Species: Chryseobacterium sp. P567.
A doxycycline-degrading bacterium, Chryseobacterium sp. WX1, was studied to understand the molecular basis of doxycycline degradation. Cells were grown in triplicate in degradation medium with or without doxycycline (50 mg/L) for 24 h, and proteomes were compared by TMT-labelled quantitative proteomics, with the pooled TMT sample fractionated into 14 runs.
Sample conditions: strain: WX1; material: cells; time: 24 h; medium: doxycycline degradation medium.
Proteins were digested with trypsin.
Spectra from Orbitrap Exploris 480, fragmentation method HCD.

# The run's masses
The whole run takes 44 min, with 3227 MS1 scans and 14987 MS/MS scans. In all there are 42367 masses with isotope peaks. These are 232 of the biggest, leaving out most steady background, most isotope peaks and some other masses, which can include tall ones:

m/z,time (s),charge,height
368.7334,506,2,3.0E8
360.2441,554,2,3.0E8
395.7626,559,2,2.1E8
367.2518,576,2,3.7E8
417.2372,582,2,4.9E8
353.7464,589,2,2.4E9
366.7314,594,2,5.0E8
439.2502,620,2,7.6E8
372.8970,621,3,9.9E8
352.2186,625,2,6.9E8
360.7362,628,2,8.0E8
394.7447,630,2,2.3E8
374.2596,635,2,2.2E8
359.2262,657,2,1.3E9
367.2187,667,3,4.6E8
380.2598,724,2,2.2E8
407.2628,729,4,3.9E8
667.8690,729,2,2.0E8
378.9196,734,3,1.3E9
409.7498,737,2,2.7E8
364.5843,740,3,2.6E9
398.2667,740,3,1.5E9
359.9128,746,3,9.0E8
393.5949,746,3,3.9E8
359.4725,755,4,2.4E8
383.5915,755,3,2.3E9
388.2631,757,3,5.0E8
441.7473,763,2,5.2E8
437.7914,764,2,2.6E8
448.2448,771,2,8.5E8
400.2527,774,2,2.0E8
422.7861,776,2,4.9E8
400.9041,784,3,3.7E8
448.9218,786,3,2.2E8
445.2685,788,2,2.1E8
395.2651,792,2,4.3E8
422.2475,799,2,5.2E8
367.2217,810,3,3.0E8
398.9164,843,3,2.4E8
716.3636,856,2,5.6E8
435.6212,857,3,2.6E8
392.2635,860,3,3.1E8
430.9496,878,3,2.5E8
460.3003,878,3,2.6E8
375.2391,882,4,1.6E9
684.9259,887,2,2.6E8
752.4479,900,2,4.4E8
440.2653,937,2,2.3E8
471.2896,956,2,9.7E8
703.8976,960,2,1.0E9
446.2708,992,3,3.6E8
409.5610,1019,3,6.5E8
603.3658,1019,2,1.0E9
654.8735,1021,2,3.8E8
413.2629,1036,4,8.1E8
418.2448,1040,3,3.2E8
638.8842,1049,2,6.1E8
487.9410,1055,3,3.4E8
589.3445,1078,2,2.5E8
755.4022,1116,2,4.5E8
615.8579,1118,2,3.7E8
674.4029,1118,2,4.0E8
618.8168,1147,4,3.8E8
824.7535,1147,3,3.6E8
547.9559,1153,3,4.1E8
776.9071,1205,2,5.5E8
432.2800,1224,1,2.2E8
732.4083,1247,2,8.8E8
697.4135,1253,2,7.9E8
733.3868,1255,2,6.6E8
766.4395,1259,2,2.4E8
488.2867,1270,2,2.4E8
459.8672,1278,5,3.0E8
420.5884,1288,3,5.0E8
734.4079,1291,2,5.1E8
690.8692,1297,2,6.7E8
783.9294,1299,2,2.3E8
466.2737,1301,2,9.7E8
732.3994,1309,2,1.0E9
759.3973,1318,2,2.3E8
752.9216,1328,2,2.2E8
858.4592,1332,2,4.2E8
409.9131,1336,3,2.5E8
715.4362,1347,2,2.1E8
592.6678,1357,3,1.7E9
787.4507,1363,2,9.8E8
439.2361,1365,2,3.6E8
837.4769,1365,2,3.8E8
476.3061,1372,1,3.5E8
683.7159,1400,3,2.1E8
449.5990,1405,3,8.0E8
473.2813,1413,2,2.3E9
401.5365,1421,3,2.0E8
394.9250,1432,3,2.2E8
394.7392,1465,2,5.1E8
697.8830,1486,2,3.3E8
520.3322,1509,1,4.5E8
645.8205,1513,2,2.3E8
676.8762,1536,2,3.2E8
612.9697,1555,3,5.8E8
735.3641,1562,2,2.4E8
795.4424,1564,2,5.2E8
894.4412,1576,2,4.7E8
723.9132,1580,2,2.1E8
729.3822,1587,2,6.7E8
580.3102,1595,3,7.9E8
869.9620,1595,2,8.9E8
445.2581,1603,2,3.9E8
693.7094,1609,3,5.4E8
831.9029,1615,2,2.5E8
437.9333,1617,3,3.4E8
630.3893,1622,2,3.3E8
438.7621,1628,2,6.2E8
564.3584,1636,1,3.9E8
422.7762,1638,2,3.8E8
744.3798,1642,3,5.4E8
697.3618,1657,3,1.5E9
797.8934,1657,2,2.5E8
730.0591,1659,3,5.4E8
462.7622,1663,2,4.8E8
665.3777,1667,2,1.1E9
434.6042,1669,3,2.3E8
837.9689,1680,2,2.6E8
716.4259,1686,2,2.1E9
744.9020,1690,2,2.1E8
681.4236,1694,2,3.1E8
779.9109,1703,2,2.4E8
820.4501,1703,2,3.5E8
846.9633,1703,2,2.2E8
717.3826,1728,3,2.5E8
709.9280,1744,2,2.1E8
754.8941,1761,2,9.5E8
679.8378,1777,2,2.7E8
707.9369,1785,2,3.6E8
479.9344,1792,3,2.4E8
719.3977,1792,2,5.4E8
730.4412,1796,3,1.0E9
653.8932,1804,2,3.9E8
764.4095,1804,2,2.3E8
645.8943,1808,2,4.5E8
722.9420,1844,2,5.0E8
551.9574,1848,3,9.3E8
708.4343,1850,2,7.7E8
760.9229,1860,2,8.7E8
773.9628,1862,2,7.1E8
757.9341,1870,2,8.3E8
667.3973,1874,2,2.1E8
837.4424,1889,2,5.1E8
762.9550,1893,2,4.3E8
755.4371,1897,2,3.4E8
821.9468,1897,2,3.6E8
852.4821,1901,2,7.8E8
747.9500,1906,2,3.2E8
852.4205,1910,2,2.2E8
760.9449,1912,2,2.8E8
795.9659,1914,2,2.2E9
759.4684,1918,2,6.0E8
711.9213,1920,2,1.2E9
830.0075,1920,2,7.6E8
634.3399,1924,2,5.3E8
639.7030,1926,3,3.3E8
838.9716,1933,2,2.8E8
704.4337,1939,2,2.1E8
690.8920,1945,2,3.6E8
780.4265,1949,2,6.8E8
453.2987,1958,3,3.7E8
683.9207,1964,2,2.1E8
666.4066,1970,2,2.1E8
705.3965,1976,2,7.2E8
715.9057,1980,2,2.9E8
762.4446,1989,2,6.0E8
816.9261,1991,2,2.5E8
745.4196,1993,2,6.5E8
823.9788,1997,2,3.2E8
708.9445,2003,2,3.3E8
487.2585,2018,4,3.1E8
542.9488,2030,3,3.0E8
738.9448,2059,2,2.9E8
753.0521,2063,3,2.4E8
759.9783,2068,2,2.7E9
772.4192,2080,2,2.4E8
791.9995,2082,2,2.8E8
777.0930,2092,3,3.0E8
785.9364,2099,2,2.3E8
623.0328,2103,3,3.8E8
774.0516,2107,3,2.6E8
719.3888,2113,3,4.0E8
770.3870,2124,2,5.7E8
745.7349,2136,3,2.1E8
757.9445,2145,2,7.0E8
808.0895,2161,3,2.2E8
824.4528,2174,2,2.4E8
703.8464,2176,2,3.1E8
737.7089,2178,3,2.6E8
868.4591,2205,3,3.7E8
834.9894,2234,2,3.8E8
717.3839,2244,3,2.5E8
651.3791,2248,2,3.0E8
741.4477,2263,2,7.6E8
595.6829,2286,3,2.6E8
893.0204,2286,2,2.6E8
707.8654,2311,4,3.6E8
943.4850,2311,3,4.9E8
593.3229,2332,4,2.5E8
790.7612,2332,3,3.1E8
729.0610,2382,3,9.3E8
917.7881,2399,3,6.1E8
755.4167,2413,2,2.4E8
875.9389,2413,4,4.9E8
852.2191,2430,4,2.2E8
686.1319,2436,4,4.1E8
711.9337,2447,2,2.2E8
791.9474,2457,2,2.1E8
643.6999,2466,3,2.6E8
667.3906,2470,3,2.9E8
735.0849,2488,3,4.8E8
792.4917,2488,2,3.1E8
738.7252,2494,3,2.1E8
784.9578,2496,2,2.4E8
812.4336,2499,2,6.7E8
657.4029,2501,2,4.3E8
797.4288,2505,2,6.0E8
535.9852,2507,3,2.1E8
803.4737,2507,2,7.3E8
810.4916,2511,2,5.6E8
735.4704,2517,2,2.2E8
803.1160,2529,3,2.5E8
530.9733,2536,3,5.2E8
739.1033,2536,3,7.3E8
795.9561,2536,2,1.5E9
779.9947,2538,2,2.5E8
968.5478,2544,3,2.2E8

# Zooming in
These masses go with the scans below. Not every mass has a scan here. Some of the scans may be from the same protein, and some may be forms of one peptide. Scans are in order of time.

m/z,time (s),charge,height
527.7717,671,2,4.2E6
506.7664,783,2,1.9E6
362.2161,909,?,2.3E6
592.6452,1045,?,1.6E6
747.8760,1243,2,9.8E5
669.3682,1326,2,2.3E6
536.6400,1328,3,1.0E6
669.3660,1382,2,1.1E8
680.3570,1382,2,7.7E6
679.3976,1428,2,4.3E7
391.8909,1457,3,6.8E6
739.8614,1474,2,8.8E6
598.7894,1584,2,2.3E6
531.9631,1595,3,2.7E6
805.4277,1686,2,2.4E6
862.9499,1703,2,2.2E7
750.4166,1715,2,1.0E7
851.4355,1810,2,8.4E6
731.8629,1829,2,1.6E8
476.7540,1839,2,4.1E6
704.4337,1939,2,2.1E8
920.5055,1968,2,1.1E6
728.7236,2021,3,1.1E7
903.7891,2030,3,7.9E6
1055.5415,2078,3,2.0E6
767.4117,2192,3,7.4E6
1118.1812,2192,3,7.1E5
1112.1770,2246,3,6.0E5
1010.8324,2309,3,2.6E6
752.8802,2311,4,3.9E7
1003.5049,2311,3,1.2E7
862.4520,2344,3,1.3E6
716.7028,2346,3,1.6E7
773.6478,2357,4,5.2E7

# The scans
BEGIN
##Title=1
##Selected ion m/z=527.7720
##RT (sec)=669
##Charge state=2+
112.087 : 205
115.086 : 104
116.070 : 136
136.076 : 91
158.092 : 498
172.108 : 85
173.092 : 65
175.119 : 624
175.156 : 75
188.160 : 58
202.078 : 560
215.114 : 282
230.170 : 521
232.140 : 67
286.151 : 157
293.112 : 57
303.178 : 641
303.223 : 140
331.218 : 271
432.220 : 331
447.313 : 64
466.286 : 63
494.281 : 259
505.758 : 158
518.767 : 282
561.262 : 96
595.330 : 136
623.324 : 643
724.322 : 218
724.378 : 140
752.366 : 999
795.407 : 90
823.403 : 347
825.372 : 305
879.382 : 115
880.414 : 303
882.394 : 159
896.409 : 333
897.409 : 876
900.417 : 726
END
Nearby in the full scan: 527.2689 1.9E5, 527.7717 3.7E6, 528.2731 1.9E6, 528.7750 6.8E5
Best candidate: [+229.1629]-TYQ[+0.9840]EAGR
P(correct): 0.99
What each peak is: immonium R-NH3 112.087, immonium Y 136.076, y1-NH3 158.092, y1 175.119, y2-NH3 215.114, intact tag 230.170, y2 232.140, y3-NH3 286.151, internal YQ[+0.9840] 293.112, y3 303.178, a1 303.223, b1 331.218, y4 432.220, a2 466.286, b2 494.281, precursor-H2O++ 518.767, y5 561.262, a3 595.330, b3 623.324, y6 724.322, b4 752.366, a5 795.407, b5 823.403

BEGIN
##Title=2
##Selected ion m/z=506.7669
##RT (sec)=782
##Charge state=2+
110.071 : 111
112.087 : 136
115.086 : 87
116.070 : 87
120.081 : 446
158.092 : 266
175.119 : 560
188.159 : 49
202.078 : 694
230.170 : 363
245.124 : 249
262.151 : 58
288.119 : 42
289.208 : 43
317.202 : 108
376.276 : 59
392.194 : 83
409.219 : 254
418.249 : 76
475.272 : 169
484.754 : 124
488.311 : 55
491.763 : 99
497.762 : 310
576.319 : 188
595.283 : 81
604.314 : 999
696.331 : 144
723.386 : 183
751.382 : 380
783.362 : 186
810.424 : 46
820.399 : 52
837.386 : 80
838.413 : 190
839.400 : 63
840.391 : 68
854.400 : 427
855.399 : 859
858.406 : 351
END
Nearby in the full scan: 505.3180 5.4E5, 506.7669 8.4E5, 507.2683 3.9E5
Best candidate: [+229.1629]-STGEFSR
P(correct): 0.99
What each peak is: immonium R-NH3 112.087, immonium F 120.081, y1-NH3 158.092, y1 175.119, intact tag 230.170, y2-NH3 245.124, y2 262.151, internal TGE 288.119, a1 289.208, b1 317.202, y3-NH3 392.194, y3 409.219, b2 418.249, b3 475.272, precursor-H2O++ 497.762, a4 576.319, y5 595.283, b4 604.314, y6 696.331, a5 723.386, b5 751.382, a6 810.424, b6-H2O 820.399, b6 838.413

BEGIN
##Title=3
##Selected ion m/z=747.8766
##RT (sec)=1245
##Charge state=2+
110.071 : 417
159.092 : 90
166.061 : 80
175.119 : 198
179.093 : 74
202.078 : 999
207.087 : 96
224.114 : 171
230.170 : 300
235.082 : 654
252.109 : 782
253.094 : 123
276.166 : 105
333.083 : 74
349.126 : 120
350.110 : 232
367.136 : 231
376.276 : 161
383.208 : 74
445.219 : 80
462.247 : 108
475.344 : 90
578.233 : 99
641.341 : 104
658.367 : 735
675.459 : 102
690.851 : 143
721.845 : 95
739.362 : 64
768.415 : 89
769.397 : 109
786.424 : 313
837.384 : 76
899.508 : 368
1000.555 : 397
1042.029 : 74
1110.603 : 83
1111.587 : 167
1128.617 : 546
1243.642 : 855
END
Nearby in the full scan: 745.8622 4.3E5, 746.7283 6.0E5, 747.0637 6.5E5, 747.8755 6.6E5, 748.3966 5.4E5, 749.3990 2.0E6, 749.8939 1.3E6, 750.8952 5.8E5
Best candidate: NHDQTLQPVWTR
P(correct): 0.99
What each peak is: immonium H 110.071, immonium W 159.092, y1 175.119, a2 224.114, b2-NH3 235.082, b2 252.109, internal HD 253.094, y2 276.166, b3-H2O 349.126, b3-NH3 350.110, b3 367.136, internal PVW 383.208, y3-NH3 445.219, y3 462.247, b5-H2O 578.233, y5-NH3 641.341, y5 658.367, y11++ 690.851, precursor-NH3++ 739.362, y6-H2O 768.415, y6-NH3 769.397, y6 786.424, b7 837.384, y7 899.508, y8 1000.555, y9-H2O 1110.603, y9-NH3 1111.587, y9 1128.617, y10 1243.642

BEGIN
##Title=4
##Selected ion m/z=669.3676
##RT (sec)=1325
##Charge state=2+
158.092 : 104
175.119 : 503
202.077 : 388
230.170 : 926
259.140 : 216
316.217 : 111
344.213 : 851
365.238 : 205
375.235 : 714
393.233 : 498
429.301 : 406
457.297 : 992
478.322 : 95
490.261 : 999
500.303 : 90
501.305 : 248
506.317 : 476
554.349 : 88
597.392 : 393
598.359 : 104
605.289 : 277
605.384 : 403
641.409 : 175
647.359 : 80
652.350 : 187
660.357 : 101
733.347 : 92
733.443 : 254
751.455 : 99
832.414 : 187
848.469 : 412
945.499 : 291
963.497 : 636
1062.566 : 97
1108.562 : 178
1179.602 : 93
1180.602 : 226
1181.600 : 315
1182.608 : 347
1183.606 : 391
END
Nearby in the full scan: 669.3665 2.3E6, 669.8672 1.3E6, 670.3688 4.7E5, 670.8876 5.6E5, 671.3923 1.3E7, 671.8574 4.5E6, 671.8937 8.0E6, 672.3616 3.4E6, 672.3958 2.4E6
Best candidate: [+229.1629]-YIVQDDVTR
P(correct): 0.99
What each peak is: y1-NH3 158.092, y1 175.119, intact tag 230.170, y2-NH3 259.140, a1 365.238, y3 375.235, b1 393.233, a2 478.322, y4 490.261, b2 506.317, y5 605.289, b3 605.384, precursor-H2O++ 660.357, y6 733.347, b4 733.443, y7 832.414, b5 848.469, y8 945.499, b6 963.497, b7 1062.566

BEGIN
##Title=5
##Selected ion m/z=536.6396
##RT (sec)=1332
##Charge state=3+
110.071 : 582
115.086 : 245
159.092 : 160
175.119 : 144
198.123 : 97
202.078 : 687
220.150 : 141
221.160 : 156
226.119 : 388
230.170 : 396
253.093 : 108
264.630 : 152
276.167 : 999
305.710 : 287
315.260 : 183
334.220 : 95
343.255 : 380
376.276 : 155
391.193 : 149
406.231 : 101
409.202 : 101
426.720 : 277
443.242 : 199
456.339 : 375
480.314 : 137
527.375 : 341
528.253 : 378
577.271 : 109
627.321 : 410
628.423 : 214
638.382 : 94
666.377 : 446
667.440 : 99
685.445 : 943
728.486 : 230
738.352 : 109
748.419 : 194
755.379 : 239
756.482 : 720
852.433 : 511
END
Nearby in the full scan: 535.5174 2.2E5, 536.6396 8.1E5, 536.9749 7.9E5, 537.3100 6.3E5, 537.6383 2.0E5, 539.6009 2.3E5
Best candidate: [+229.1629]-LIATGAPQVHDTR
P(correct): 0.99
What each peak is: immonium H 110.071, y1 175.119, internal PQ-CO 198.123, internal PQ 226.119, intact tag 230.170, internal HD 253.093, y4++ 264.630, y2 276.167, a1 315.260, b1 343.255, y3 391.193, y7++ 426.720, b2 456.339, b3 527.375, y4 528.253, internal PQVHD 577.271, y5 627.321, b4 628.423, b5-H2O 667.440, b5 685.445, a6 728.486, y6-NH3 738.352, y6 755.379, b6 756.482, y7 852.433

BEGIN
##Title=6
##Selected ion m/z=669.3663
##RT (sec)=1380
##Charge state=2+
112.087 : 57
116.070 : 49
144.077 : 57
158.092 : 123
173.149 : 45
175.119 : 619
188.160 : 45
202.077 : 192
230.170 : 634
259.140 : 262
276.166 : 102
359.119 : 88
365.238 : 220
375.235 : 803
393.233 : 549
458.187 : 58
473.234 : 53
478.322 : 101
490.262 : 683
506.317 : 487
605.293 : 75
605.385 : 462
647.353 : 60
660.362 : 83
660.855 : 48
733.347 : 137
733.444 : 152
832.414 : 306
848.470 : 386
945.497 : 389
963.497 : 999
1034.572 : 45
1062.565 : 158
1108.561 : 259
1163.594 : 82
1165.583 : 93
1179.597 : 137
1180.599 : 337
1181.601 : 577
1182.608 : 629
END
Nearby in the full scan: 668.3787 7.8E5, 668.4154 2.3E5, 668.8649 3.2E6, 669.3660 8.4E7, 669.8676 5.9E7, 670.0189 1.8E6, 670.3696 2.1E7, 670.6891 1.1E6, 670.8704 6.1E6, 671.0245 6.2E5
Same precursor as scan 4. Recurring here: that scan's b7, y1, y3, y4, y5, y6, y7 and y8.
Best candidate: [+229.1629]-YIVQDDVTR
P(correct): 0.99
What each peak is: immonium R-NH3 112.087, y1-NH3 158.092, y1 175.119, intact tag 230.170, y2-NH3 259.140, y2 276.166, internal QDD 359.119, a1 365.238, y3 375.235, b1 393.233, internal VQDD 458.187, y4-NH3 473.234, a2 478.322, y4 490.262, b2 506.317, y5 605.293, b3 605.385, precursor-H2O++ 660.362, precursor-NH3++ 660.855, y6 733.347, b4 733.444, y7 832.414, b5 848.470, y8 945.497, b6 963.497, a7 1034.572, b7 1062.565

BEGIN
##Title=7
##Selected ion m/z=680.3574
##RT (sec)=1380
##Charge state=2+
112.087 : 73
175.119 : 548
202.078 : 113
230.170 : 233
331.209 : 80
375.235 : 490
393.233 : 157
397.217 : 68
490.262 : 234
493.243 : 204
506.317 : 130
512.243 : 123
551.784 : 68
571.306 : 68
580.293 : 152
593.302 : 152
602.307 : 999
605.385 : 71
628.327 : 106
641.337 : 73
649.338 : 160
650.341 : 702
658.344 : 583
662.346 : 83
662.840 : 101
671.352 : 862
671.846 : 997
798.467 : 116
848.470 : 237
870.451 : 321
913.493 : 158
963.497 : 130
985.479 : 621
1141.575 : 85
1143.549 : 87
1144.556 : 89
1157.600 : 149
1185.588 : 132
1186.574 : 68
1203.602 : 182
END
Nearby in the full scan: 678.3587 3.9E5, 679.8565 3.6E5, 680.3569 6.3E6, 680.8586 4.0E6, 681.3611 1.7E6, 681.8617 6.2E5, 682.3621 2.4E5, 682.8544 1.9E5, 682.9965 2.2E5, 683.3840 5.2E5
Compared with scan 4, the neutral mass is about 21.98 Da heavier. The peaks in common include scan 4's b1, b2, b3, y1, y3 and y4. Shifted by that mass: that scan's b5 to 870.451, b6 to 985.479.
Best candidate: [+229.1629]-YIVQDDVTR + a sodium ion in place of a proton (+21.982 Da) (site open)
P(correct): 0.90
What each peak is: immonium R-NH3 112.087, y1 175.119, intact tag 230.170, y3 375.235, b1 393.233, y4 490.262, b2 506.317, b3 605.385, precursor-H2O++ 671.352, precursor-NH3++ 671.846, b5 870.451, b6 985.479, a8 1157.600, b8 1185.588

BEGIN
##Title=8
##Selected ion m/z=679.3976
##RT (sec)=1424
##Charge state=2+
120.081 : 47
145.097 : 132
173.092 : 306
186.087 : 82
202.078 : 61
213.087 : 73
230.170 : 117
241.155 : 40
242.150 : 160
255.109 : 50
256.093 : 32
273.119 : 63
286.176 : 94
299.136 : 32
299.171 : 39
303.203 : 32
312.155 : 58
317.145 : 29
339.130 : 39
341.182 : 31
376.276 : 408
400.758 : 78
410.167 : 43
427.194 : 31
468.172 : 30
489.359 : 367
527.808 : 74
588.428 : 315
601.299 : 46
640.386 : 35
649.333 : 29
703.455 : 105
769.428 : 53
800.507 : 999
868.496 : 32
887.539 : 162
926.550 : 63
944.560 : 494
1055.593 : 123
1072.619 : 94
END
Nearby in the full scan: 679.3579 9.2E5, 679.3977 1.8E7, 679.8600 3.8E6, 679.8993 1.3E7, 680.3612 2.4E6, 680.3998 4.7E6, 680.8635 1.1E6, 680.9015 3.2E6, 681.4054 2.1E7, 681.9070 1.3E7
Best candidate: TAIQGSPDVLK[+229.1629]
P(correct): 0.99
What each peak is: a2 145.097, b2 173.092, internal QG 186.087, internal PD 213.087, intact tag 230.170, internal IQ 242.150, internal QGS-H2O 255.109, internal QGS 273.119, b3 286.176, internal IQG 299.171, internal PDV 312.155, y1 376.276, y5++ 400.758, y2 489.359, y8-H2O++ 527.808, y3 588.428, y4 703.455, y5 800.507, y6 887.539, y7-H2O 926.550, y7 944.560, y8-NH3 1055.593, y8 1072.619

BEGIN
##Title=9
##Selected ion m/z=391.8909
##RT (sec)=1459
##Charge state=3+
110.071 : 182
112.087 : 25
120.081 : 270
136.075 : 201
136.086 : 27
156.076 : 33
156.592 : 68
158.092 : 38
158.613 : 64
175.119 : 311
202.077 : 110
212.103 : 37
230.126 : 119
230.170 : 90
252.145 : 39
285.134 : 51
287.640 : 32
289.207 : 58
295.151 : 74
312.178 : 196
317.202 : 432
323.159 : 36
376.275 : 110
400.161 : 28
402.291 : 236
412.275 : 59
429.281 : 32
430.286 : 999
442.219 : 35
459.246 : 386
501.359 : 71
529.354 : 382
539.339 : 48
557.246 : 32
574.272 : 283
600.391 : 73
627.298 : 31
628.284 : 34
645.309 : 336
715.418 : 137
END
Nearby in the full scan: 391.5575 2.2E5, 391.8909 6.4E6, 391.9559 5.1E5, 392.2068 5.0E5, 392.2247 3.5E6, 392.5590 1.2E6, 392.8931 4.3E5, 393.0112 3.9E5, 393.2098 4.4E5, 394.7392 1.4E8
Best candidate: [+229.1629]-SLVADFHR
P(correct): 0.99
What each peak is: immonium H 110.071, immonium R-NH3 112.087, immonium F 120.081, y2++ 156.592, y1-NH3 158.092, y1 175.119, y3++ 230.126, intact tag 230.170, internal FH 285.134, y4++ 287.640, a1 289.207, y2-NH3 295.151, y2 312.178, b1 317.202, y5++ 323.159, internal DFH 400.161, a2 402.291, b2-H2O 412.275, b2 430.286, y3-NH3 442.219, y3 459.246, a3 501.359, b3 529.354, y4-NH3 557.246, y4 574.272, b4 600.391, y5-H2O 627.298, y5-NH3 628.284, y5 645.309, b5 715.418

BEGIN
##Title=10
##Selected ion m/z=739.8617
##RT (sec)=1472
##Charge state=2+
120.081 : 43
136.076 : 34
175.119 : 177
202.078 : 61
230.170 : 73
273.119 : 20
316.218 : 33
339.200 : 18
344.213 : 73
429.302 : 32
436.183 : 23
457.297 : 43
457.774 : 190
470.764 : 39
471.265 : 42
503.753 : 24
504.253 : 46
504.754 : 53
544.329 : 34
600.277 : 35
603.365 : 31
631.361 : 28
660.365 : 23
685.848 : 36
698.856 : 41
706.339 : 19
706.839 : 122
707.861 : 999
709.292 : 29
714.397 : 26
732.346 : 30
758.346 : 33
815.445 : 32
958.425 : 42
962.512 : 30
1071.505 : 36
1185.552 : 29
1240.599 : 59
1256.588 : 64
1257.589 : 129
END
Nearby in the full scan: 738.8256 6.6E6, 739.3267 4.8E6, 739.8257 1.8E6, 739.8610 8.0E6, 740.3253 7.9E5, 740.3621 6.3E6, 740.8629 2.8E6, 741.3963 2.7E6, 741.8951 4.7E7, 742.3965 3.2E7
Best candidate: [+229.1629]-NLSSM[+15.9949]TFYDR
P(correct): 0.99
What each peak is: immonium F 120.081, immonium Y 136.076, y1 175.119, intact tag 230.170, y2-NH3 273.119, a1 316.218, b1 344.213, a2 429.302, y3-NH3 436.183, b2 457.297, b3 544.329, y4 600.277, a4 603.365, b4 631.361, precursor-CH4SO++ 707.861, b5-CH4SO 714.397, b6-CH4SO 815.445, y8-CH4SO 958.425, b7-CH4SO 962.512, y9-CH4SO 1071.505, b9-CH4SO 1240.599

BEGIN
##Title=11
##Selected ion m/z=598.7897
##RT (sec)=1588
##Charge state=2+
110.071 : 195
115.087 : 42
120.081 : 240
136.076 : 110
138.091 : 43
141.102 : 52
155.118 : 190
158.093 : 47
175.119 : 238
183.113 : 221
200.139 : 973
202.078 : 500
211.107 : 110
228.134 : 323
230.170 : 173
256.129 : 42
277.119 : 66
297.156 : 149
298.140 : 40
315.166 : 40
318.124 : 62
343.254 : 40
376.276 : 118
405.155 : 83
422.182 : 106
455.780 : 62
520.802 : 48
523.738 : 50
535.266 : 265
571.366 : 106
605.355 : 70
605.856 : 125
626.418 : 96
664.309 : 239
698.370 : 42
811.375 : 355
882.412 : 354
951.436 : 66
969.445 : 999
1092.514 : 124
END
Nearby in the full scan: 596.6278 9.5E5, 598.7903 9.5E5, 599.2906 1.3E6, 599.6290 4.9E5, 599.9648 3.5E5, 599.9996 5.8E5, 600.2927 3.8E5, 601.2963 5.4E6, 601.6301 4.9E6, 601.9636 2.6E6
Best candidate: NLSAFELSC[+57.0215]R
P(correct): 0.99
What each peak is: immonium F 120.081, y1-NH3 158.093, y1 175.119, a2 200.139, b2-NH3 211.107, b2 228.134, internal FE 277.119, b3-H2O 297.156, b3-NH3 298.140, b3 315.166, y2-NH3 318.124, y3-NH3 405.155, y3 422.182, y4 535.266, y5 664.309, y6 811.375, y7 882.412, y8-H2O 951.436, y8 969.445

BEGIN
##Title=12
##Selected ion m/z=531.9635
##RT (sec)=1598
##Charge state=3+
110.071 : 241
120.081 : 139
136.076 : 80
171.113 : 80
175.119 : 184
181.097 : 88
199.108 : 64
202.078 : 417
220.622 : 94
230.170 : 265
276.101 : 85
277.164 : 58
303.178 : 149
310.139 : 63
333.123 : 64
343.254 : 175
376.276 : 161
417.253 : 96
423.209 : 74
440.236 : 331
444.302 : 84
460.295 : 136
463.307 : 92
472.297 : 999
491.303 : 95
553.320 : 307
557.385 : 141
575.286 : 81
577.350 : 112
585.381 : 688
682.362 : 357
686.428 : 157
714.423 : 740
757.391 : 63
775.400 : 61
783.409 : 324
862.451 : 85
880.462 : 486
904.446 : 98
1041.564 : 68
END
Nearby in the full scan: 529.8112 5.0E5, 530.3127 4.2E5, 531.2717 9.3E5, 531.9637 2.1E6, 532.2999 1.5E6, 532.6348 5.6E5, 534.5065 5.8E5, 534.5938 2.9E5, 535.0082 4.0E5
Best candidate: [+229.1629]-LEIEPTELHQR
P(correct): 0.99
What each peak is: immonium H 110.071, internal PT-CO 171.113, y1 175.119, internal PT-H2O 181.097, internal PT 199.108, y3++ 220.622, intact tag 230.170, y4++ 277.164, y2 303.178, b1 343.254, y3-NH3 423.209, y3 440.236, a2 444.302, b2 472.297, y4 553.320, a3 557.385, b3 585.381, y5 682.362, a4 686.428, b4 714.423, y6 783.409, y7-H2O 862.451, y7 880.462, b7 1041.564

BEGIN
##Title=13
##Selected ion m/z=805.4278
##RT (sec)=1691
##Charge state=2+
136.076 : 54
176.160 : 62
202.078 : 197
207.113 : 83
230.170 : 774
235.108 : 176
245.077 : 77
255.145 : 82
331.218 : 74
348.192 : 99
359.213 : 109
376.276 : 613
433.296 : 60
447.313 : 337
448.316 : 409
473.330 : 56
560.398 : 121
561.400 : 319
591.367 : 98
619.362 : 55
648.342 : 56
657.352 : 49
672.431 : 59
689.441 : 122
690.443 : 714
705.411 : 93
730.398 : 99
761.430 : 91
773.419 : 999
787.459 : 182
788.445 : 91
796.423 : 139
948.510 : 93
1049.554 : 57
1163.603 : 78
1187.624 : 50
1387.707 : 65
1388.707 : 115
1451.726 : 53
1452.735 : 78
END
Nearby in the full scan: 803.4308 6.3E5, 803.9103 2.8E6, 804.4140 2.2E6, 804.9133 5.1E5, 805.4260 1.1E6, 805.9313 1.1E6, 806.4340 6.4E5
Best candidate: AYLVNTGWNGTGK[+229.1629]
P(correct): 0.99
What each peak is: immonium Y 136.076, a2 207.113, intact tag 230.170, b2 235.108, b3 348.192, y1 376.276, y2 433.296, y4 591.367, y5 705.411, precursor-H2O++ 796.423, y7 948.510, y8 1049.554, y9 1163.603

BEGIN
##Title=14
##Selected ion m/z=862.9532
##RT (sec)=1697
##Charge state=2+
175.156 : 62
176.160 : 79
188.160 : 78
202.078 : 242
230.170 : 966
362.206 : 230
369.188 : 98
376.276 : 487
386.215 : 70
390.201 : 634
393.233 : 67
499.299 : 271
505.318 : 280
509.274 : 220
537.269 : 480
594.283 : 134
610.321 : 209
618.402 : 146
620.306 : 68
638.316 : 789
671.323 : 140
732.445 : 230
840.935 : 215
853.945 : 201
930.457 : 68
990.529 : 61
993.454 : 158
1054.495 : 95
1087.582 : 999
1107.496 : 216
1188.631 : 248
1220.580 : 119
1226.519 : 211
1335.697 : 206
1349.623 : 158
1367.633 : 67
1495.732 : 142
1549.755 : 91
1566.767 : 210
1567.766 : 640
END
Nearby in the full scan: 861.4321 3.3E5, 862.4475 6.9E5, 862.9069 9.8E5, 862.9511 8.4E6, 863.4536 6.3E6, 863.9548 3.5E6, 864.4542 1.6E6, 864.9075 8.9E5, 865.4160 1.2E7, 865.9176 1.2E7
Best candidate: [+229.1629]-C[+57.0215]FTPEENLEK[+229.1629]
P(correct): 0.99
What each peak is: intact tag 230.170, a1 362.206, y1 376.276, b1 390.201, y2 505.318, a2 509.274, b2 537.269, a3 610.321, y3 618.402, b3-H2O 620.306, b3 638.316, y4 732.445, precursor-H2O++ 853.945, y6 990.529, b6 993.454, y7 1087.582, b7 1107.496, y8 1188.631, b8 1220.580, y9 1335.697, b9 1349.623

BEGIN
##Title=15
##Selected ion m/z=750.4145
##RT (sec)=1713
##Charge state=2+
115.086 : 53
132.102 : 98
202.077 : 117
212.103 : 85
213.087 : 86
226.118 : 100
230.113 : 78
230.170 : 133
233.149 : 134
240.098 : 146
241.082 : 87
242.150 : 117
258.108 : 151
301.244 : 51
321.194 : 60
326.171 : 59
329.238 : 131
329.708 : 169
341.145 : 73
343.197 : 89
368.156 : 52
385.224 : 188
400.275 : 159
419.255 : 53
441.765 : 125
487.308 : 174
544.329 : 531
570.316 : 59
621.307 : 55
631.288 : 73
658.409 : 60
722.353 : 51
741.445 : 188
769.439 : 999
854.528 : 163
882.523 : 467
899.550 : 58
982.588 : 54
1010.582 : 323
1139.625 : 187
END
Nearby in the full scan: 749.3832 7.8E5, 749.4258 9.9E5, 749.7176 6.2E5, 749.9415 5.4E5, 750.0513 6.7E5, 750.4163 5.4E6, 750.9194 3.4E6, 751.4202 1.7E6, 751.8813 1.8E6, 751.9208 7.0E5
Best candidate: [+229.1629]-VASGPQLQEQTI
P(correct): 0.99
What each peak is: y1 132.102, internal QT-H2O 212.103, internal PQ 226.118, internal QT 230.113, intact tag 230.170, y2 233.149, internal QE-H2O 240.098, internal QL 242.150, internal QE 258.108, a1 301.244, b1 329.238, y3-H2O 343.197, b2 400.275, b3 487.308, b4 544.329, a6 741.445, b6 769.439, a7 854.528, b7 882.523, a8 982.588, b8 1010.582, b9 1139.625

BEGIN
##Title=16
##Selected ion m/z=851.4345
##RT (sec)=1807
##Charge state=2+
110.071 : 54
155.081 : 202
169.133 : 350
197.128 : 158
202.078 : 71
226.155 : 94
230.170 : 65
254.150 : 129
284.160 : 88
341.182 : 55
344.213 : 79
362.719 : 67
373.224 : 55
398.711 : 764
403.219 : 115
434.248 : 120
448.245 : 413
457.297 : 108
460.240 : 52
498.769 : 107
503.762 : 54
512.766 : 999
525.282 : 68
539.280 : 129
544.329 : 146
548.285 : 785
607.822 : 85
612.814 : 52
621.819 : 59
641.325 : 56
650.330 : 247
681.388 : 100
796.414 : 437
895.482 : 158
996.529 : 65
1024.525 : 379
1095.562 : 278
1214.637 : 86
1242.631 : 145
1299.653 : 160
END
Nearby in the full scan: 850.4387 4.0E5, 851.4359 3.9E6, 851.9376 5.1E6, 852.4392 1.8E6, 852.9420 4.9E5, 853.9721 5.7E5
Best candidate: [+229.1629]-NISHDVEAFGPVST
P(correct): 0.99
What each peak is: immonium H 110.071, internal GP 155.081, internal PV-CO 169.133, internal PV 197.128, intact tag 230.170, internal GPV 254.150, internal PVS 284.160, internal GPVS 341.182, b1 344.213, y4 403.219, b2 457.297, y5 460.240, b7-H2O++ 503.762, b7++ 512.766, b8-H2O++ 539.280, b3 544.329, b8++ 548.285, b9-H2O++ 612.814, b9++ 621.819, b10-H2O++ 641.325, b10++ 650.330, b4 681.388, b5 796.414, b6 895.482, a7 996.529, b7 1024.525, b8 1095.562, a9 1214.637, b9 1242.631, b10 1299.653

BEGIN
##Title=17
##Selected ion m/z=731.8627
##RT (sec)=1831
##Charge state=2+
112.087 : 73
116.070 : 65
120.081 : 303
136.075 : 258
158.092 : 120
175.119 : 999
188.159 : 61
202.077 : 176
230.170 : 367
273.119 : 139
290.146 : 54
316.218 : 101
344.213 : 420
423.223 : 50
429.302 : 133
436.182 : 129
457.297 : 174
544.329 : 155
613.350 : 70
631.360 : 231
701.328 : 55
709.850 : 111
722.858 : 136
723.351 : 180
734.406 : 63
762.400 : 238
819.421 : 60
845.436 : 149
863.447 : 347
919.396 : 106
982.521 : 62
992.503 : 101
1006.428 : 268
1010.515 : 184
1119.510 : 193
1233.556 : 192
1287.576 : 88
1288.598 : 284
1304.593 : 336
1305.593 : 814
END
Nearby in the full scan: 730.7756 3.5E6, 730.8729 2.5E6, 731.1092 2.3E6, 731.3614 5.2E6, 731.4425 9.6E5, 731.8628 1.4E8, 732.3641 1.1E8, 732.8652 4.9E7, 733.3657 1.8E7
Compared with scan 10, this peptide measures about 16.00 Da lighter. Recurring here: that scan's b1, b2, b3, b4 and y1.
Best candidate: [+229.1629]-NLSSMTFYDR
P(correct): 0.99
What each peak is: immonium R-NH3 112.087, immonium F 120.081, immonium Y 136.075, y1-NH3 158.092, y1 175.119, intact tag 230.170, y2-NH3 273.119, y2 290.146, a1 316.218, b1 344.213, a2 429.302, y3-NH3 436.182, b2 457.297, b3 544.329, b4-H2O 613.350, b4 631.360, y5 701.328, precursor-H2O++ 722.858, precursor-NH3++ 723.351, a5 734.406, b5 762.400, b6-H2O 845.436, b6 863.447, y7 919.396, a7 982.521, b7-H2O 992.503, y8 1006.428, b7 1010.515, y9 1119.510, b9 1288.598

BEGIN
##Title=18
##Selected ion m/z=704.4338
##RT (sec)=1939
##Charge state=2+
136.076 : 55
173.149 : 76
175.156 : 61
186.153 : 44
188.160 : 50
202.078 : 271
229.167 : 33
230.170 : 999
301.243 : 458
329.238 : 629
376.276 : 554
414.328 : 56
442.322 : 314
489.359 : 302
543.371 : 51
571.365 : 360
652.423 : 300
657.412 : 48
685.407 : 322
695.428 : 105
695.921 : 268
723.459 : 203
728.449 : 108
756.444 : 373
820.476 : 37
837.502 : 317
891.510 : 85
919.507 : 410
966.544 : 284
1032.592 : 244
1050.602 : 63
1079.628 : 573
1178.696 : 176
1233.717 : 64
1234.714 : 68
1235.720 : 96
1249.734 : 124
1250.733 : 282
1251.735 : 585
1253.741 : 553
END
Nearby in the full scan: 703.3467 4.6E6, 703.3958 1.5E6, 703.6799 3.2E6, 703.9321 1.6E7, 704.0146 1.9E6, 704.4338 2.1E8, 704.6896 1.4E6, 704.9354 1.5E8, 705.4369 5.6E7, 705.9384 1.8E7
Best candidate: [+229.1629]-VLENAYLK[+229.1629]
P(correct): 0.99
What each peak is: immonium Y 136.076, intact tag 230.170, a1 301.243, b1 329.238, y1 376.276, a2 414.328, b2 442.322, y2 489.359, a3 543.371, b3 571.365, y3 652.423, a4 657.412, b4 685.407, precursor-H2O++ 695.428, precursor-NH3++ 695.921, y4 723.459, a5 728.449, b5 756.444, y5-NH3 820.476, y5 837.502, a6 891.510, b6 919.507, y6 966.544, b7 1032.592, y7 1079.628

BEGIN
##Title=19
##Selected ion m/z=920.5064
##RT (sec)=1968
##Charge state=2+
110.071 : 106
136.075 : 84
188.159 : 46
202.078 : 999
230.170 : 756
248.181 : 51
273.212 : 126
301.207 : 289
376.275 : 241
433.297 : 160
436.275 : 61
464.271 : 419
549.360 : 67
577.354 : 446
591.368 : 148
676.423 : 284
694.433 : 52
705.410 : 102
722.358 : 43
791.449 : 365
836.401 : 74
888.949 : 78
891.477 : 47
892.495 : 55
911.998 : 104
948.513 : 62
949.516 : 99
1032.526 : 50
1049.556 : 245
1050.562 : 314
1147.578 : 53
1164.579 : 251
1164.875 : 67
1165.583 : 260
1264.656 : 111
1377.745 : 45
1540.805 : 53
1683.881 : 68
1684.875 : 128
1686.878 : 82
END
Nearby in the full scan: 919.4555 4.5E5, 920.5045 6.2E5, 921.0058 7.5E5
Compared with scan 13, the neutral mass is about 230.16 Da heavier. Recurring here: that scan's y1, y2, y4, y5, y7 and y8.
Best candidate: [+229.1629]-AYLVN[+0.9840]TGWNGTGK[+229.1629]
P(correct): 0.99
What each peak is: immonium Y 136.075, intact tag 230.170, a1 273.212, b1 301.207, y1 376.275, y2 433.297, a2 436.275, b2 464.271, a3 549.360, b3 577.354, y4 591.368, b4 676.423, y5 705.410, b5 791.449, b6 892.495, precursor-NH3++ 911.998, y7 948.513, b7 949.516, y8-NH3 1032.526, y8 1049.556, y8 13C 1050.562, y9 1164.579, y9 13C 1165.583

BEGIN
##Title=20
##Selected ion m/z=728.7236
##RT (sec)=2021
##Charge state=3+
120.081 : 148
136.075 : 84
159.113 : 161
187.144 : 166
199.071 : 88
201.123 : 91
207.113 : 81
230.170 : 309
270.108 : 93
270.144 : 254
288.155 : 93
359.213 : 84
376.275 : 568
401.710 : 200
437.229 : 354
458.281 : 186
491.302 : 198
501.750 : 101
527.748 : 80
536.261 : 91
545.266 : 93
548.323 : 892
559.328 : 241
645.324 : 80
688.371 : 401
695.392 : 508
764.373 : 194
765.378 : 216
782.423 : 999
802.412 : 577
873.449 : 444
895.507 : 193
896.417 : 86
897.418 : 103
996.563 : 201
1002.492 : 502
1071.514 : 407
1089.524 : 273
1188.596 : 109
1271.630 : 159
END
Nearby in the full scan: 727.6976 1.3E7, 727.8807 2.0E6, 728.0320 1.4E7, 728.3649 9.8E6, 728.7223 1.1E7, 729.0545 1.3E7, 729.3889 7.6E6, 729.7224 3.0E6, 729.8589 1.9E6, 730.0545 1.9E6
Best candidate: [+229.1629]-EVTENAESVTISFGDK[+229.1629]
P(correct): 0.90
What each peak is: immonium F 120.081, internal VT 201.123, intact tag 230.170, internal SVT-H2O 270.144, internal SVT 288.155, b1 359.213, y1 376.275, b2 458.281, y2 491.302, y3 548.323, b3 559.328, b4 688.371, y4 695.392, y5 782.423, b5 802.412, b6 873.449, y6 895.507, y7 996.563, b7 1002.492, b8-H2O 1071.514, b8 1089.524, b9 1188.596, b10-H2O 1271.630

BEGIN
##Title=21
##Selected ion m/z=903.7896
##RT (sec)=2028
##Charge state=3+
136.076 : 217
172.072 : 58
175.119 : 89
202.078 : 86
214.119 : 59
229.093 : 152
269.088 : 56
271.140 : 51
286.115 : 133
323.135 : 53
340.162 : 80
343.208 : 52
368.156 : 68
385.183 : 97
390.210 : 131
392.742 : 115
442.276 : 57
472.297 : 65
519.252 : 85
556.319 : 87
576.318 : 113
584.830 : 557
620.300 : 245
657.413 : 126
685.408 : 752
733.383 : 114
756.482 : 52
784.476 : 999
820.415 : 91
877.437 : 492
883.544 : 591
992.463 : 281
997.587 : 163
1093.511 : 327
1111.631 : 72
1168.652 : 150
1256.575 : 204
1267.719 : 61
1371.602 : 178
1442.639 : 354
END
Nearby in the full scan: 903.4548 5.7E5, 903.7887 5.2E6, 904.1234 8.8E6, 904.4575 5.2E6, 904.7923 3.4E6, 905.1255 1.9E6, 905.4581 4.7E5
Best candidate: [+229.1629]-LENVVVNNGVADYTDGSITENTR
P(correct): 0.99
What each peak is: immonium Y 136.076, internal NG 172.072, y1 175.119, internal NV 214.119, internal NN 229.093, internal NGV 271.140, internal NNG 286.115, internal VNNG 385.183, y3 390.210, b2 472.297, y4 519.252, y5 620.300, a4 657.413, b4 685.408, y6 733.383, a5 756.482, b5 784.476, y7 820.415, y8 877.437, b6 883.544, y9 992.463, b7 997.587, y10 1093.511, b8 1111.631, b9 1168.652, y11 1256.575, b10 1267.719, y12 1371.602, y13 1442.639

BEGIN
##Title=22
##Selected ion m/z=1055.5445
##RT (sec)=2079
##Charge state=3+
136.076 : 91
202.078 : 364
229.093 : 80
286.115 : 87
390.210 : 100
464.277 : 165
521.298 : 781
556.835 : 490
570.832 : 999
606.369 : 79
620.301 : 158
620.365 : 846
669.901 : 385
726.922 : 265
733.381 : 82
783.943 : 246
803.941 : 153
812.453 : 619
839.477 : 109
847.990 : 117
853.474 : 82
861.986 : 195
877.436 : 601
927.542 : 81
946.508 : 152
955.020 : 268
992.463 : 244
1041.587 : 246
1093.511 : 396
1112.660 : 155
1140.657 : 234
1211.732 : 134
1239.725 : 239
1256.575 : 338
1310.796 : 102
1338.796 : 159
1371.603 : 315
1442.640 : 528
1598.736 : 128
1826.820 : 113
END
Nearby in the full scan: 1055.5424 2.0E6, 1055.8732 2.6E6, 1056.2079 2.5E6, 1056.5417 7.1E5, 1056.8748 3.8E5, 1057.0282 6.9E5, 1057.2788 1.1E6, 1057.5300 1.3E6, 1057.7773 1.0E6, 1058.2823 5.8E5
Compared with scan 21, this peptide measures about 455.26 Da heavier. Recurring here: scan 21's y5, y6, y8, y9, y10, y11, y12 and y13. Shifted by that mass: that scan's b2 to 927.542 (b6 here), b4 to 1140.657 (b8 here), b5 to 1239.725 (b9 here), b6 to 1338.796 (b10 here).
Best candidate: [+229.1629]-RDALLENVVVNNGVADYTDGSITENTR
P(correct): 0.90
What each peak is: immonium Y 136.076, internal NN 229.093, internal NNG 286.115, y3 390.210, b6++ 464.277, b7++ 521.298, b8++ 570.832, y5 620.301, b9++ 620.365, b10++ 669.901, b11++ 726.922, y6 733.381, b12++ 783.943, b13-NH3++ 803.941, b13++ 812.453, b14-NH3++ 853.474, b14++ 861.986, y8 877.436, b6 927.542, b16-NH3++ 946.508, b16++ 955.020, y9 992.463, b7 1041.587, y10 1093.511, a8 1112.660, b8 1140.657, a9 1211.732, b9 1239.725, y11 1256.575, a10 1310.796, b10 1338.796, y12 1371.603, y13 1442.640, y15 1598.736, y17 1826.820

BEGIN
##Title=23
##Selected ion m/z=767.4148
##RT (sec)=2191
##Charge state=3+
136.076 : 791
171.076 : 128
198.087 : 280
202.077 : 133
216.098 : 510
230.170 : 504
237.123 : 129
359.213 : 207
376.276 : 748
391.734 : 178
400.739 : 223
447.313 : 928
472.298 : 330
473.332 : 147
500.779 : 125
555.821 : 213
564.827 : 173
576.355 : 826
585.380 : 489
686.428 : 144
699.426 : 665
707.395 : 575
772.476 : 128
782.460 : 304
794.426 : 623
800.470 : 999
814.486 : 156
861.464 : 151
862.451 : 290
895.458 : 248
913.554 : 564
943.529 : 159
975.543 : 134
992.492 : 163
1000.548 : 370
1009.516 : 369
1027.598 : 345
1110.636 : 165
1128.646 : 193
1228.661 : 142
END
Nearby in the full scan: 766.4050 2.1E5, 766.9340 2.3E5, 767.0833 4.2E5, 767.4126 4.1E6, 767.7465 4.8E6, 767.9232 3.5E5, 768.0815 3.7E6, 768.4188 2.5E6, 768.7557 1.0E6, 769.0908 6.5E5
Best candidate: [+229.1629]-EILNTLNTYNTSMEAK[+229.1629]
P(correct): 0.99
What each peak is: immonium Y 136.076, internal NT-H2O 198.087, internal NT 216.098, intact tag 230.170, b1 359.213, y1 376.276, y2 447.313, b2 472.298, y3 576.355, b3 585.380, b4 699.426, y4 707.395, a5 772.476, b5-H2O 782.460, y5 794.426, b5 800.470, b6 913.554, y7-NH3 992.492, y7 1009.516, b7 1027.598, b8-H2O 1110.636, b8 1128.646

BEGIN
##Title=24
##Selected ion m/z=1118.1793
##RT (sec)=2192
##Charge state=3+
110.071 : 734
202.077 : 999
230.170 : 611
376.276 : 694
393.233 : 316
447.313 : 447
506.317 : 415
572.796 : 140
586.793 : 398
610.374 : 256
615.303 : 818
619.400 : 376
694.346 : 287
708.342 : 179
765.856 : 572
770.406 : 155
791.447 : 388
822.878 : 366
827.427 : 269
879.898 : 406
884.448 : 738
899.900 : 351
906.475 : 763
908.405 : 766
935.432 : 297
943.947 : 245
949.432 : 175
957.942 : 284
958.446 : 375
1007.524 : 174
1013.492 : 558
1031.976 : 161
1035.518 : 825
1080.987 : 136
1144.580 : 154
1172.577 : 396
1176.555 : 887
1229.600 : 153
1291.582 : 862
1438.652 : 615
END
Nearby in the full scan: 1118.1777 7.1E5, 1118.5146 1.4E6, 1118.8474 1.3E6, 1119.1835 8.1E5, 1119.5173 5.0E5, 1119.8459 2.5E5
Best candidate: [+229.1629]-YLIGDDEHGWDNNGVFN[+0.9840]YEGGC[+57.0215]YAK[+229.1629]
P(correct): 0.99
What each peak is: immonium H 110.071, intact tag 230.170, y1 376.276, b1 393.233, y2 447.313, b2 506.317, b8++ 586.793, y3 610.374, b9++ 615.303, b3 619.400, b10++ 708.342, b11++ 765.856, y4 770.406, b5 791.447, b12++ 822.878, y5 827.427, b13++ 879.898, y6 884.448, b14-NH3++ 899.900, b6 906.475, b14++ 908.405, b15-NH3++ 949.432, b15++ 957.942, b15++ 13C 958.446, a7 1007.524, y7 1013.492, b7 1035.518, a8 1144.580, b8 1172.577, y8 1176.555, b9 1229.600, y9 1291.582, y10 1438.652

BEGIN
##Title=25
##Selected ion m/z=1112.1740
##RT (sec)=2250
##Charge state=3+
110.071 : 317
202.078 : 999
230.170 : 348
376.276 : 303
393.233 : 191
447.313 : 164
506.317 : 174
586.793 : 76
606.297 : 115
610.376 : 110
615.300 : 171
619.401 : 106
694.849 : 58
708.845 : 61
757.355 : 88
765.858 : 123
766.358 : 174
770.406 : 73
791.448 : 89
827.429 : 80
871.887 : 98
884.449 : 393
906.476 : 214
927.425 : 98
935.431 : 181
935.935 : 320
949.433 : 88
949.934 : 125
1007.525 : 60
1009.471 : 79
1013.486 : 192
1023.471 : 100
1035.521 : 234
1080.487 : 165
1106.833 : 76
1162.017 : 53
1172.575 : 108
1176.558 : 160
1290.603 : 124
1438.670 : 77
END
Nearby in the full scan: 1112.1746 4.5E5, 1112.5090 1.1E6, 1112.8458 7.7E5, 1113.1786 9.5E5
Best candidate: [+229.1629]-YLIGDDEHGWDNN[-17.0265]GVFNYEGGC[+57.0215]YAK[+229.1629]
P(correct): 0.35
Next best: [+229.1629]-YLIGDDEHGWDN[-17.0265]NGVFNYEGGC[+57.0215]YAK[+229.1629], 0.35
Too few site-determining ions to place the modification firmly.
What each peak is under the best match: immonium H 110.071, intact tag 230.170, y1 376.276, b1 393.233, y2 447.313, b2 506.317, b8++ 586.793, b9-H2O++ 606.297, y3 610.376, b9++ 615.300, b3 619.401, b11++ 765.858, b11++ 13C 766.358, y4 770.406, b5 791.448, y5 827.429, y6 884.449, b6 906.476, b15++ 949.433, b15++ 13C 949.934, a7 1007.525, y7 1013.486, b7 1035.521, b8 1172.575, y8 1176.558, y9 1290.603

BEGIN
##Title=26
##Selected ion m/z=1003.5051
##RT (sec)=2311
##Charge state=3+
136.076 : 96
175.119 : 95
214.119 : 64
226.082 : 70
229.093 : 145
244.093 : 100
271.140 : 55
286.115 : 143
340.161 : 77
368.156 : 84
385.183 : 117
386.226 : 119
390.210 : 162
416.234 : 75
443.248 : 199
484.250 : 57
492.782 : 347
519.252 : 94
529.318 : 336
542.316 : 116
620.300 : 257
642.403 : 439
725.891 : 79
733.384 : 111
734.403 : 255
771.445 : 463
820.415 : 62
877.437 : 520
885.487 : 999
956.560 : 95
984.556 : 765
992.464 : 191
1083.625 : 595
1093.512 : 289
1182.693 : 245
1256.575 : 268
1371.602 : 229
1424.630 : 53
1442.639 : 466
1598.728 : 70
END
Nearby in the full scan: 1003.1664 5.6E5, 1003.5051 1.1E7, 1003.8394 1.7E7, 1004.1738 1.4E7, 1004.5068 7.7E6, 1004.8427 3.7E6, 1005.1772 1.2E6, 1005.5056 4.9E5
Against scan 22, the neutral mass is about 156.12 Da lighter. The peaks in common include scan 22's y6, y8, y9, y10, y11, y12, y13 and y15. Moved by the same mass: that scan's b7 to 885.487 (b6 here), b8 to 984.556 (b7 here), b9 to 1083.625 (b8 here), b10 to 1182.693 (b9 here).
Best candidate: [+229.1629]-DALLENVVVNNGVADYTDGSITENTR
P(correct): 0.99
What each peak is: immonium Y 136.076, y1 175.119, internal NV 214.119, internal EN-H2O 226.082, internal NN 229.093, internal EN 244.093, internal NGV 271.140, internal NNG 286.115, internal VNNG 385.183, y3 390.210, b2 416.234, y4 519.252, b3 529.318, y5 620.300, b4 642.403, y6 733.384, b5 771.445, y7 820.415, y8 877.437, b6 885.487, a7 956.560, b7 984.556, y9 992.464, b8 1083.625, y10 1093.512, b9 1182.693, y11 1256.575, y12 1371.602, y13-H2O 1424.630, y13 1442.639, y15 1598.728

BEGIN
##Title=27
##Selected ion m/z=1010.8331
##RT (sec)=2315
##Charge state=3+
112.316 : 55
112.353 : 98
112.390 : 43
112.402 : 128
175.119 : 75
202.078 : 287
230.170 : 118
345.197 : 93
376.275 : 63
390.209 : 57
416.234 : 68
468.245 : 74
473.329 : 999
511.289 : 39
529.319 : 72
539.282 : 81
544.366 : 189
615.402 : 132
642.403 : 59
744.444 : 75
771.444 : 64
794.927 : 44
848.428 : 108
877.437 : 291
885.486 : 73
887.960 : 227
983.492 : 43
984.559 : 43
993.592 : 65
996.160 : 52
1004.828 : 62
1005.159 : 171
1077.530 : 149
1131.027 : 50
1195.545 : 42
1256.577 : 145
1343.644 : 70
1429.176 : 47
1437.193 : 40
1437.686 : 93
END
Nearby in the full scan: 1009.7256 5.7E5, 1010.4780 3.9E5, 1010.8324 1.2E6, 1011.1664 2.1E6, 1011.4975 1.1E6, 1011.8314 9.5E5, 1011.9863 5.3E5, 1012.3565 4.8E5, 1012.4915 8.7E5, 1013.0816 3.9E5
Best candidate: [+229.1629]-DALLENVVVNNGVADYTDGSITENTR and a sodium ion in place of a proton (+21.982 Da), position not fixed by the fragments
P(correct): 0.40
What each peak is: y1 175.119, intact tag 230.170, b1 345.197, y3 390.209, b2 416.234, b3 529.319, b4 642.403, b5 771.444, y8 877.437, b6 885.486, b7 984.559, precursor-H2O+++ 1004.828, precursor-NH3+++ 1005.159, y11 1256.577, y25++ 1343.644

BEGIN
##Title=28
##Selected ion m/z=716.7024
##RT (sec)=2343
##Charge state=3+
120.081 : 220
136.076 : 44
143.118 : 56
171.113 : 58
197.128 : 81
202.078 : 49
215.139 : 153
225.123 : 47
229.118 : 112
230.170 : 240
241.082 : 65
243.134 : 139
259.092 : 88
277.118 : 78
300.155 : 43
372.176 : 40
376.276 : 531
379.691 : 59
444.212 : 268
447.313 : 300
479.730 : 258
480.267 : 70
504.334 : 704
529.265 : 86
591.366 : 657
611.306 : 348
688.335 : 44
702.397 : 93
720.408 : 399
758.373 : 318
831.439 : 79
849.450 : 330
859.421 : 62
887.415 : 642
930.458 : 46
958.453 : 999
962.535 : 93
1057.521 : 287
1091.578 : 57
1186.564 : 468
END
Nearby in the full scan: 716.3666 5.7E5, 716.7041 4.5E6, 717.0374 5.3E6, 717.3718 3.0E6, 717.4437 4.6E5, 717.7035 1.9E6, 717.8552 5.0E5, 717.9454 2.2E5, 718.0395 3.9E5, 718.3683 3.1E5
Best candidate: [+229.1629]-AYM[+15.9949]FEAVEIEESGAK[+229.1629]
P(correct): 0.99
What each peak is: immonium F 120.081, immonium Y 136.076, internal AV-CO 143.118, internal AV 171.113, internal EI-CO 215.139, internal EI-H2O 225.123, internal VE 229.118, intact tag 230.170, internal EE-H2O 241.082, internal EI 243.134, internal EE 259.092, internal FE 277.118, internal EAV 300.155, internal EIE 372.176, y1 376.276, y2 447.313, y3 504.334, y4 591.366, b3 611.306, y5-H2O 702.397, y5 720.408, b4 758.373, y6-H2O 831.439, y6 849.450, a5 859.421, b5 887.415, a6 930.458, b6 958.453, y7 962.535, b7 1057.521, y8 1091.578, b8 1186.564

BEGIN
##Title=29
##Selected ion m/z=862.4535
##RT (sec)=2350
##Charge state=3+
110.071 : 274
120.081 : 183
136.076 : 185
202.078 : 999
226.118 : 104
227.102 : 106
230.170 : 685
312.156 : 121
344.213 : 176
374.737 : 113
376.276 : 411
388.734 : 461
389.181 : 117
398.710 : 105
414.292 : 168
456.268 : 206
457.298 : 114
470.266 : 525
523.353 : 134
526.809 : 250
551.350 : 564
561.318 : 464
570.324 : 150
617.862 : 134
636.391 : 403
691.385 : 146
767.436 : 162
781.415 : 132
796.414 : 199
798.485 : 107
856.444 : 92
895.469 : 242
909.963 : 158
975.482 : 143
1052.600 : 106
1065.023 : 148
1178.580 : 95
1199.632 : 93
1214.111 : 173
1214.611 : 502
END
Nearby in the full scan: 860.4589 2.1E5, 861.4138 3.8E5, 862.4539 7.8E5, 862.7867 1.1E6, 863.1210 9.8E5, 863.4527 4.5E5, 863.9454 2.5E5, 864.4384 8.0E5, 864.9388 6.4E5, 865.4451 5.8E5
Best candidate: [+229.1629]-NISHDVEAFGPVSTLMPYK[+229.1629] plus a sodium ion in place of a proton (+21.982 Da), site not determined
P(correct): 0.40
What each peak is: immonium H 110.071, immonium F 120.081, immonium Y 136.076, intact tag 230.170, b1 344.213, y1 376.276, b5++ 398.710, b2 457.298, y3 636.391, y4 767.436, b5 796.414, precursor-H2O+++ 856.444, b15++ 909.963, b16++ 975.482, y17++ 1065.023

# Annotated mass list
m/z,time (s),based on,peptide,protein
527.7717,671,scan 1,[+229.1629]-TYQ[+0.9840]EAGR,TonB-dependent receptor (A0A411DTJ3)
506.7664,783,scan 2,[+229.1629]-STGEFSR,fbp
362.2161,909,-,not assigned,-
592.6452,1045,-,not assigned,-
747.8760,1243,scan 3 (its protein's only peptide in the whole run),NHDQTLQPVWTR,glgP (rests on one peptide)
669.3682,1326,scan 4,[+229.1629]-YIVQDDVTR,pckA
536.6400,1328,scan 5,[+229.1629]-LIATGAPQVHDTR,TonB-dependent receptor (A0A411DTJ3)
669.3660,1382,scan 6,[+229.1629]-YIVQDDVTR,pckA
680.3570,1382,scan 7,"[+229.1629]-YIVQDDVTR plus a sodium ion in place of a proton (+21.982 Da), site not determined",pckA
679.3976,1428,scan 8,TAIQGSPDVLK[+229.1629],paaZ
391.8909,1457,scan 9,[+229.1629]-SLVADFHR,fbp
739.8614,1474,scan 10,[+229.1629]-NLSSM[+15.9949]TFYDR,paaZ
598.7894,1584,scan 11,NLSAFELSC[+57.0215]R,Porin (A0AAD0YVI4)
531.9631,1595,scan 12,[+229.1629]-LEIEPTELHQR,fbp
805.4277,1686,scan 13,AYLVNTGWNGTGK[+229.1629],pckA
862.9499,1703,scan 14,[+229.1629]-C[+57.0215]FTPEENLEK[+229.1629],paaZ
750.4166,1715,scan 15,[+229.1629]-VASGPQLQEQTI,pckA
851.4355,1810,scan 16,[+229.1629]-NISHDVEAFGPVST,paaZ
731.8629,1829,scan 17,[+229.1629]-NLSSMTFYDR,paaZ
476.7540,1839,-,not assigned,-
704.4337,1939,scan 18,[+229.1629]-VLENAYLK[+229.1629],Porin (A0AAD0YVI4)
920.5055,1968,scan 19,[+229.1629]-AYLVN[+0.9840]TGWNGTGK[+229.1629],pckA
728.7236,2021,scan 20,[+229.1629]-EVTENAESVTISFGDK[+229.1629],Glutamine cyclotransferase (A0A411DII5)
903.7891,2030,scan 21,[+229.1629]-LENVVVNNGVADYTDGSITENTR,pckA
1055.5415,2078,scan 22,[+229.1629]-RDALLENVVVNNGVADYTDGSITENTR,pckA
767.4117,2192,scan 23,[+229.1629]-EILNTLNTYNTSMEAK[+229.1629],Glutamine cyclotransferase (A0A411DII5)
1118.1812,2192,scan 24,[+229.1629]-YLIGDDEHGWDNNGVFN[+0.9840]YEGGC[+57.0215]YAK[+229.1629],pckA
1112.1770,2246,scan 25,[+229.1629]-YLIGDDEHGWDNN[-17.0265]GVFNYEGGC[+57.0215]YAK[+229.1629] (only a guess),"pckA, if the peptide is right"
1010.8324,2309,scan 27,"[+229.1629]-DALLENVVVNNGVADYTDGSITENTR and a sodium ion in place of a proton (+21.982 Da), position not fixed by the fragments (only a guess)","pckA, if the peptide is right"
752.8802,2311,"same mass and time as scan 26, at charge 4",[+229.1629]-DALLENVVVNNGVADYTDGSITENTR,pckA
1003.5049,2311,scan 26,[+229.1629]-DALLENVVVNNGVADYTDGSITENTR,pckA
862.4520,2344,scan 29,"[+229.1629]-NISHDVEAFGPVSTLMPYK[+229.1629] and a sodium ion in place of a proton (+21.982 Da), position not fixed by the fragments (only a guess)","paaZ, if the peptide is right"
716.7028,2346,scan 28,[+229.1629]-AYM[+15.9949]FEAVEIEESGAK[+229.1629],YdhG-like domain-containing protein (A0A411DLA0)
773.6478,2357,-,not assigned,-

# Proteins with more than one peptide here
- Scans 1 and 5: 2 peptides of TonB-dependent receptor (EU348_22185, A0A411DTJ3, Chryseobacterium indologenes). These scans cover residues 242-254 and 836-842 of its 869 residues.
- Scans 2, 9 and 12: 3 peptides of Fructose-1,6-bisphosphatase class 1 (fbp, A0A411DJ07, Chryseobacterium indologenes). These scans cover residues 23-29, 248-255 and 304-314 of its 338 residues.
- Scans 4, 6, 7, 13, 15, 19, 21, 22, 24 and 26: 7 peptides of Phosphoenolpyruvate carboxykinase (ATP) (pckA, A0A411DR61, Chryseobacterium indologenes). These scans cover residues 69-77, 259-283, 301-327, 429-441 and 527-538 of its 538 residues. Scans 25 and 27 may belong here too.
- Scans 8, 10, 14, 16 and 17: 4 peptides of Phenylacetic acid degradation bifunctional protein PaaZ (paaZ, A0A411DSJ9, Chryseobacterium indologenes). These scans cover residues 55-64, 392-405, 500-510 and 731-740 of its 831 residues. Scan 29 may belong here too.
- Scans 11 and 18: 2 peptides of Porin (EG352_09905, A0AAD0YVI4, Chryseobacterium indologenes). These scans cover residues 118-125 and 313-322 of its 388 residues.
- Scans 20 and 23: 2 peptides of Glutamine cyclotransferase (EU348_03015, A0A411DII5, Chryseobacterium indologenes). These scans cover residues 23-38 and 51-66 of its 340 residues.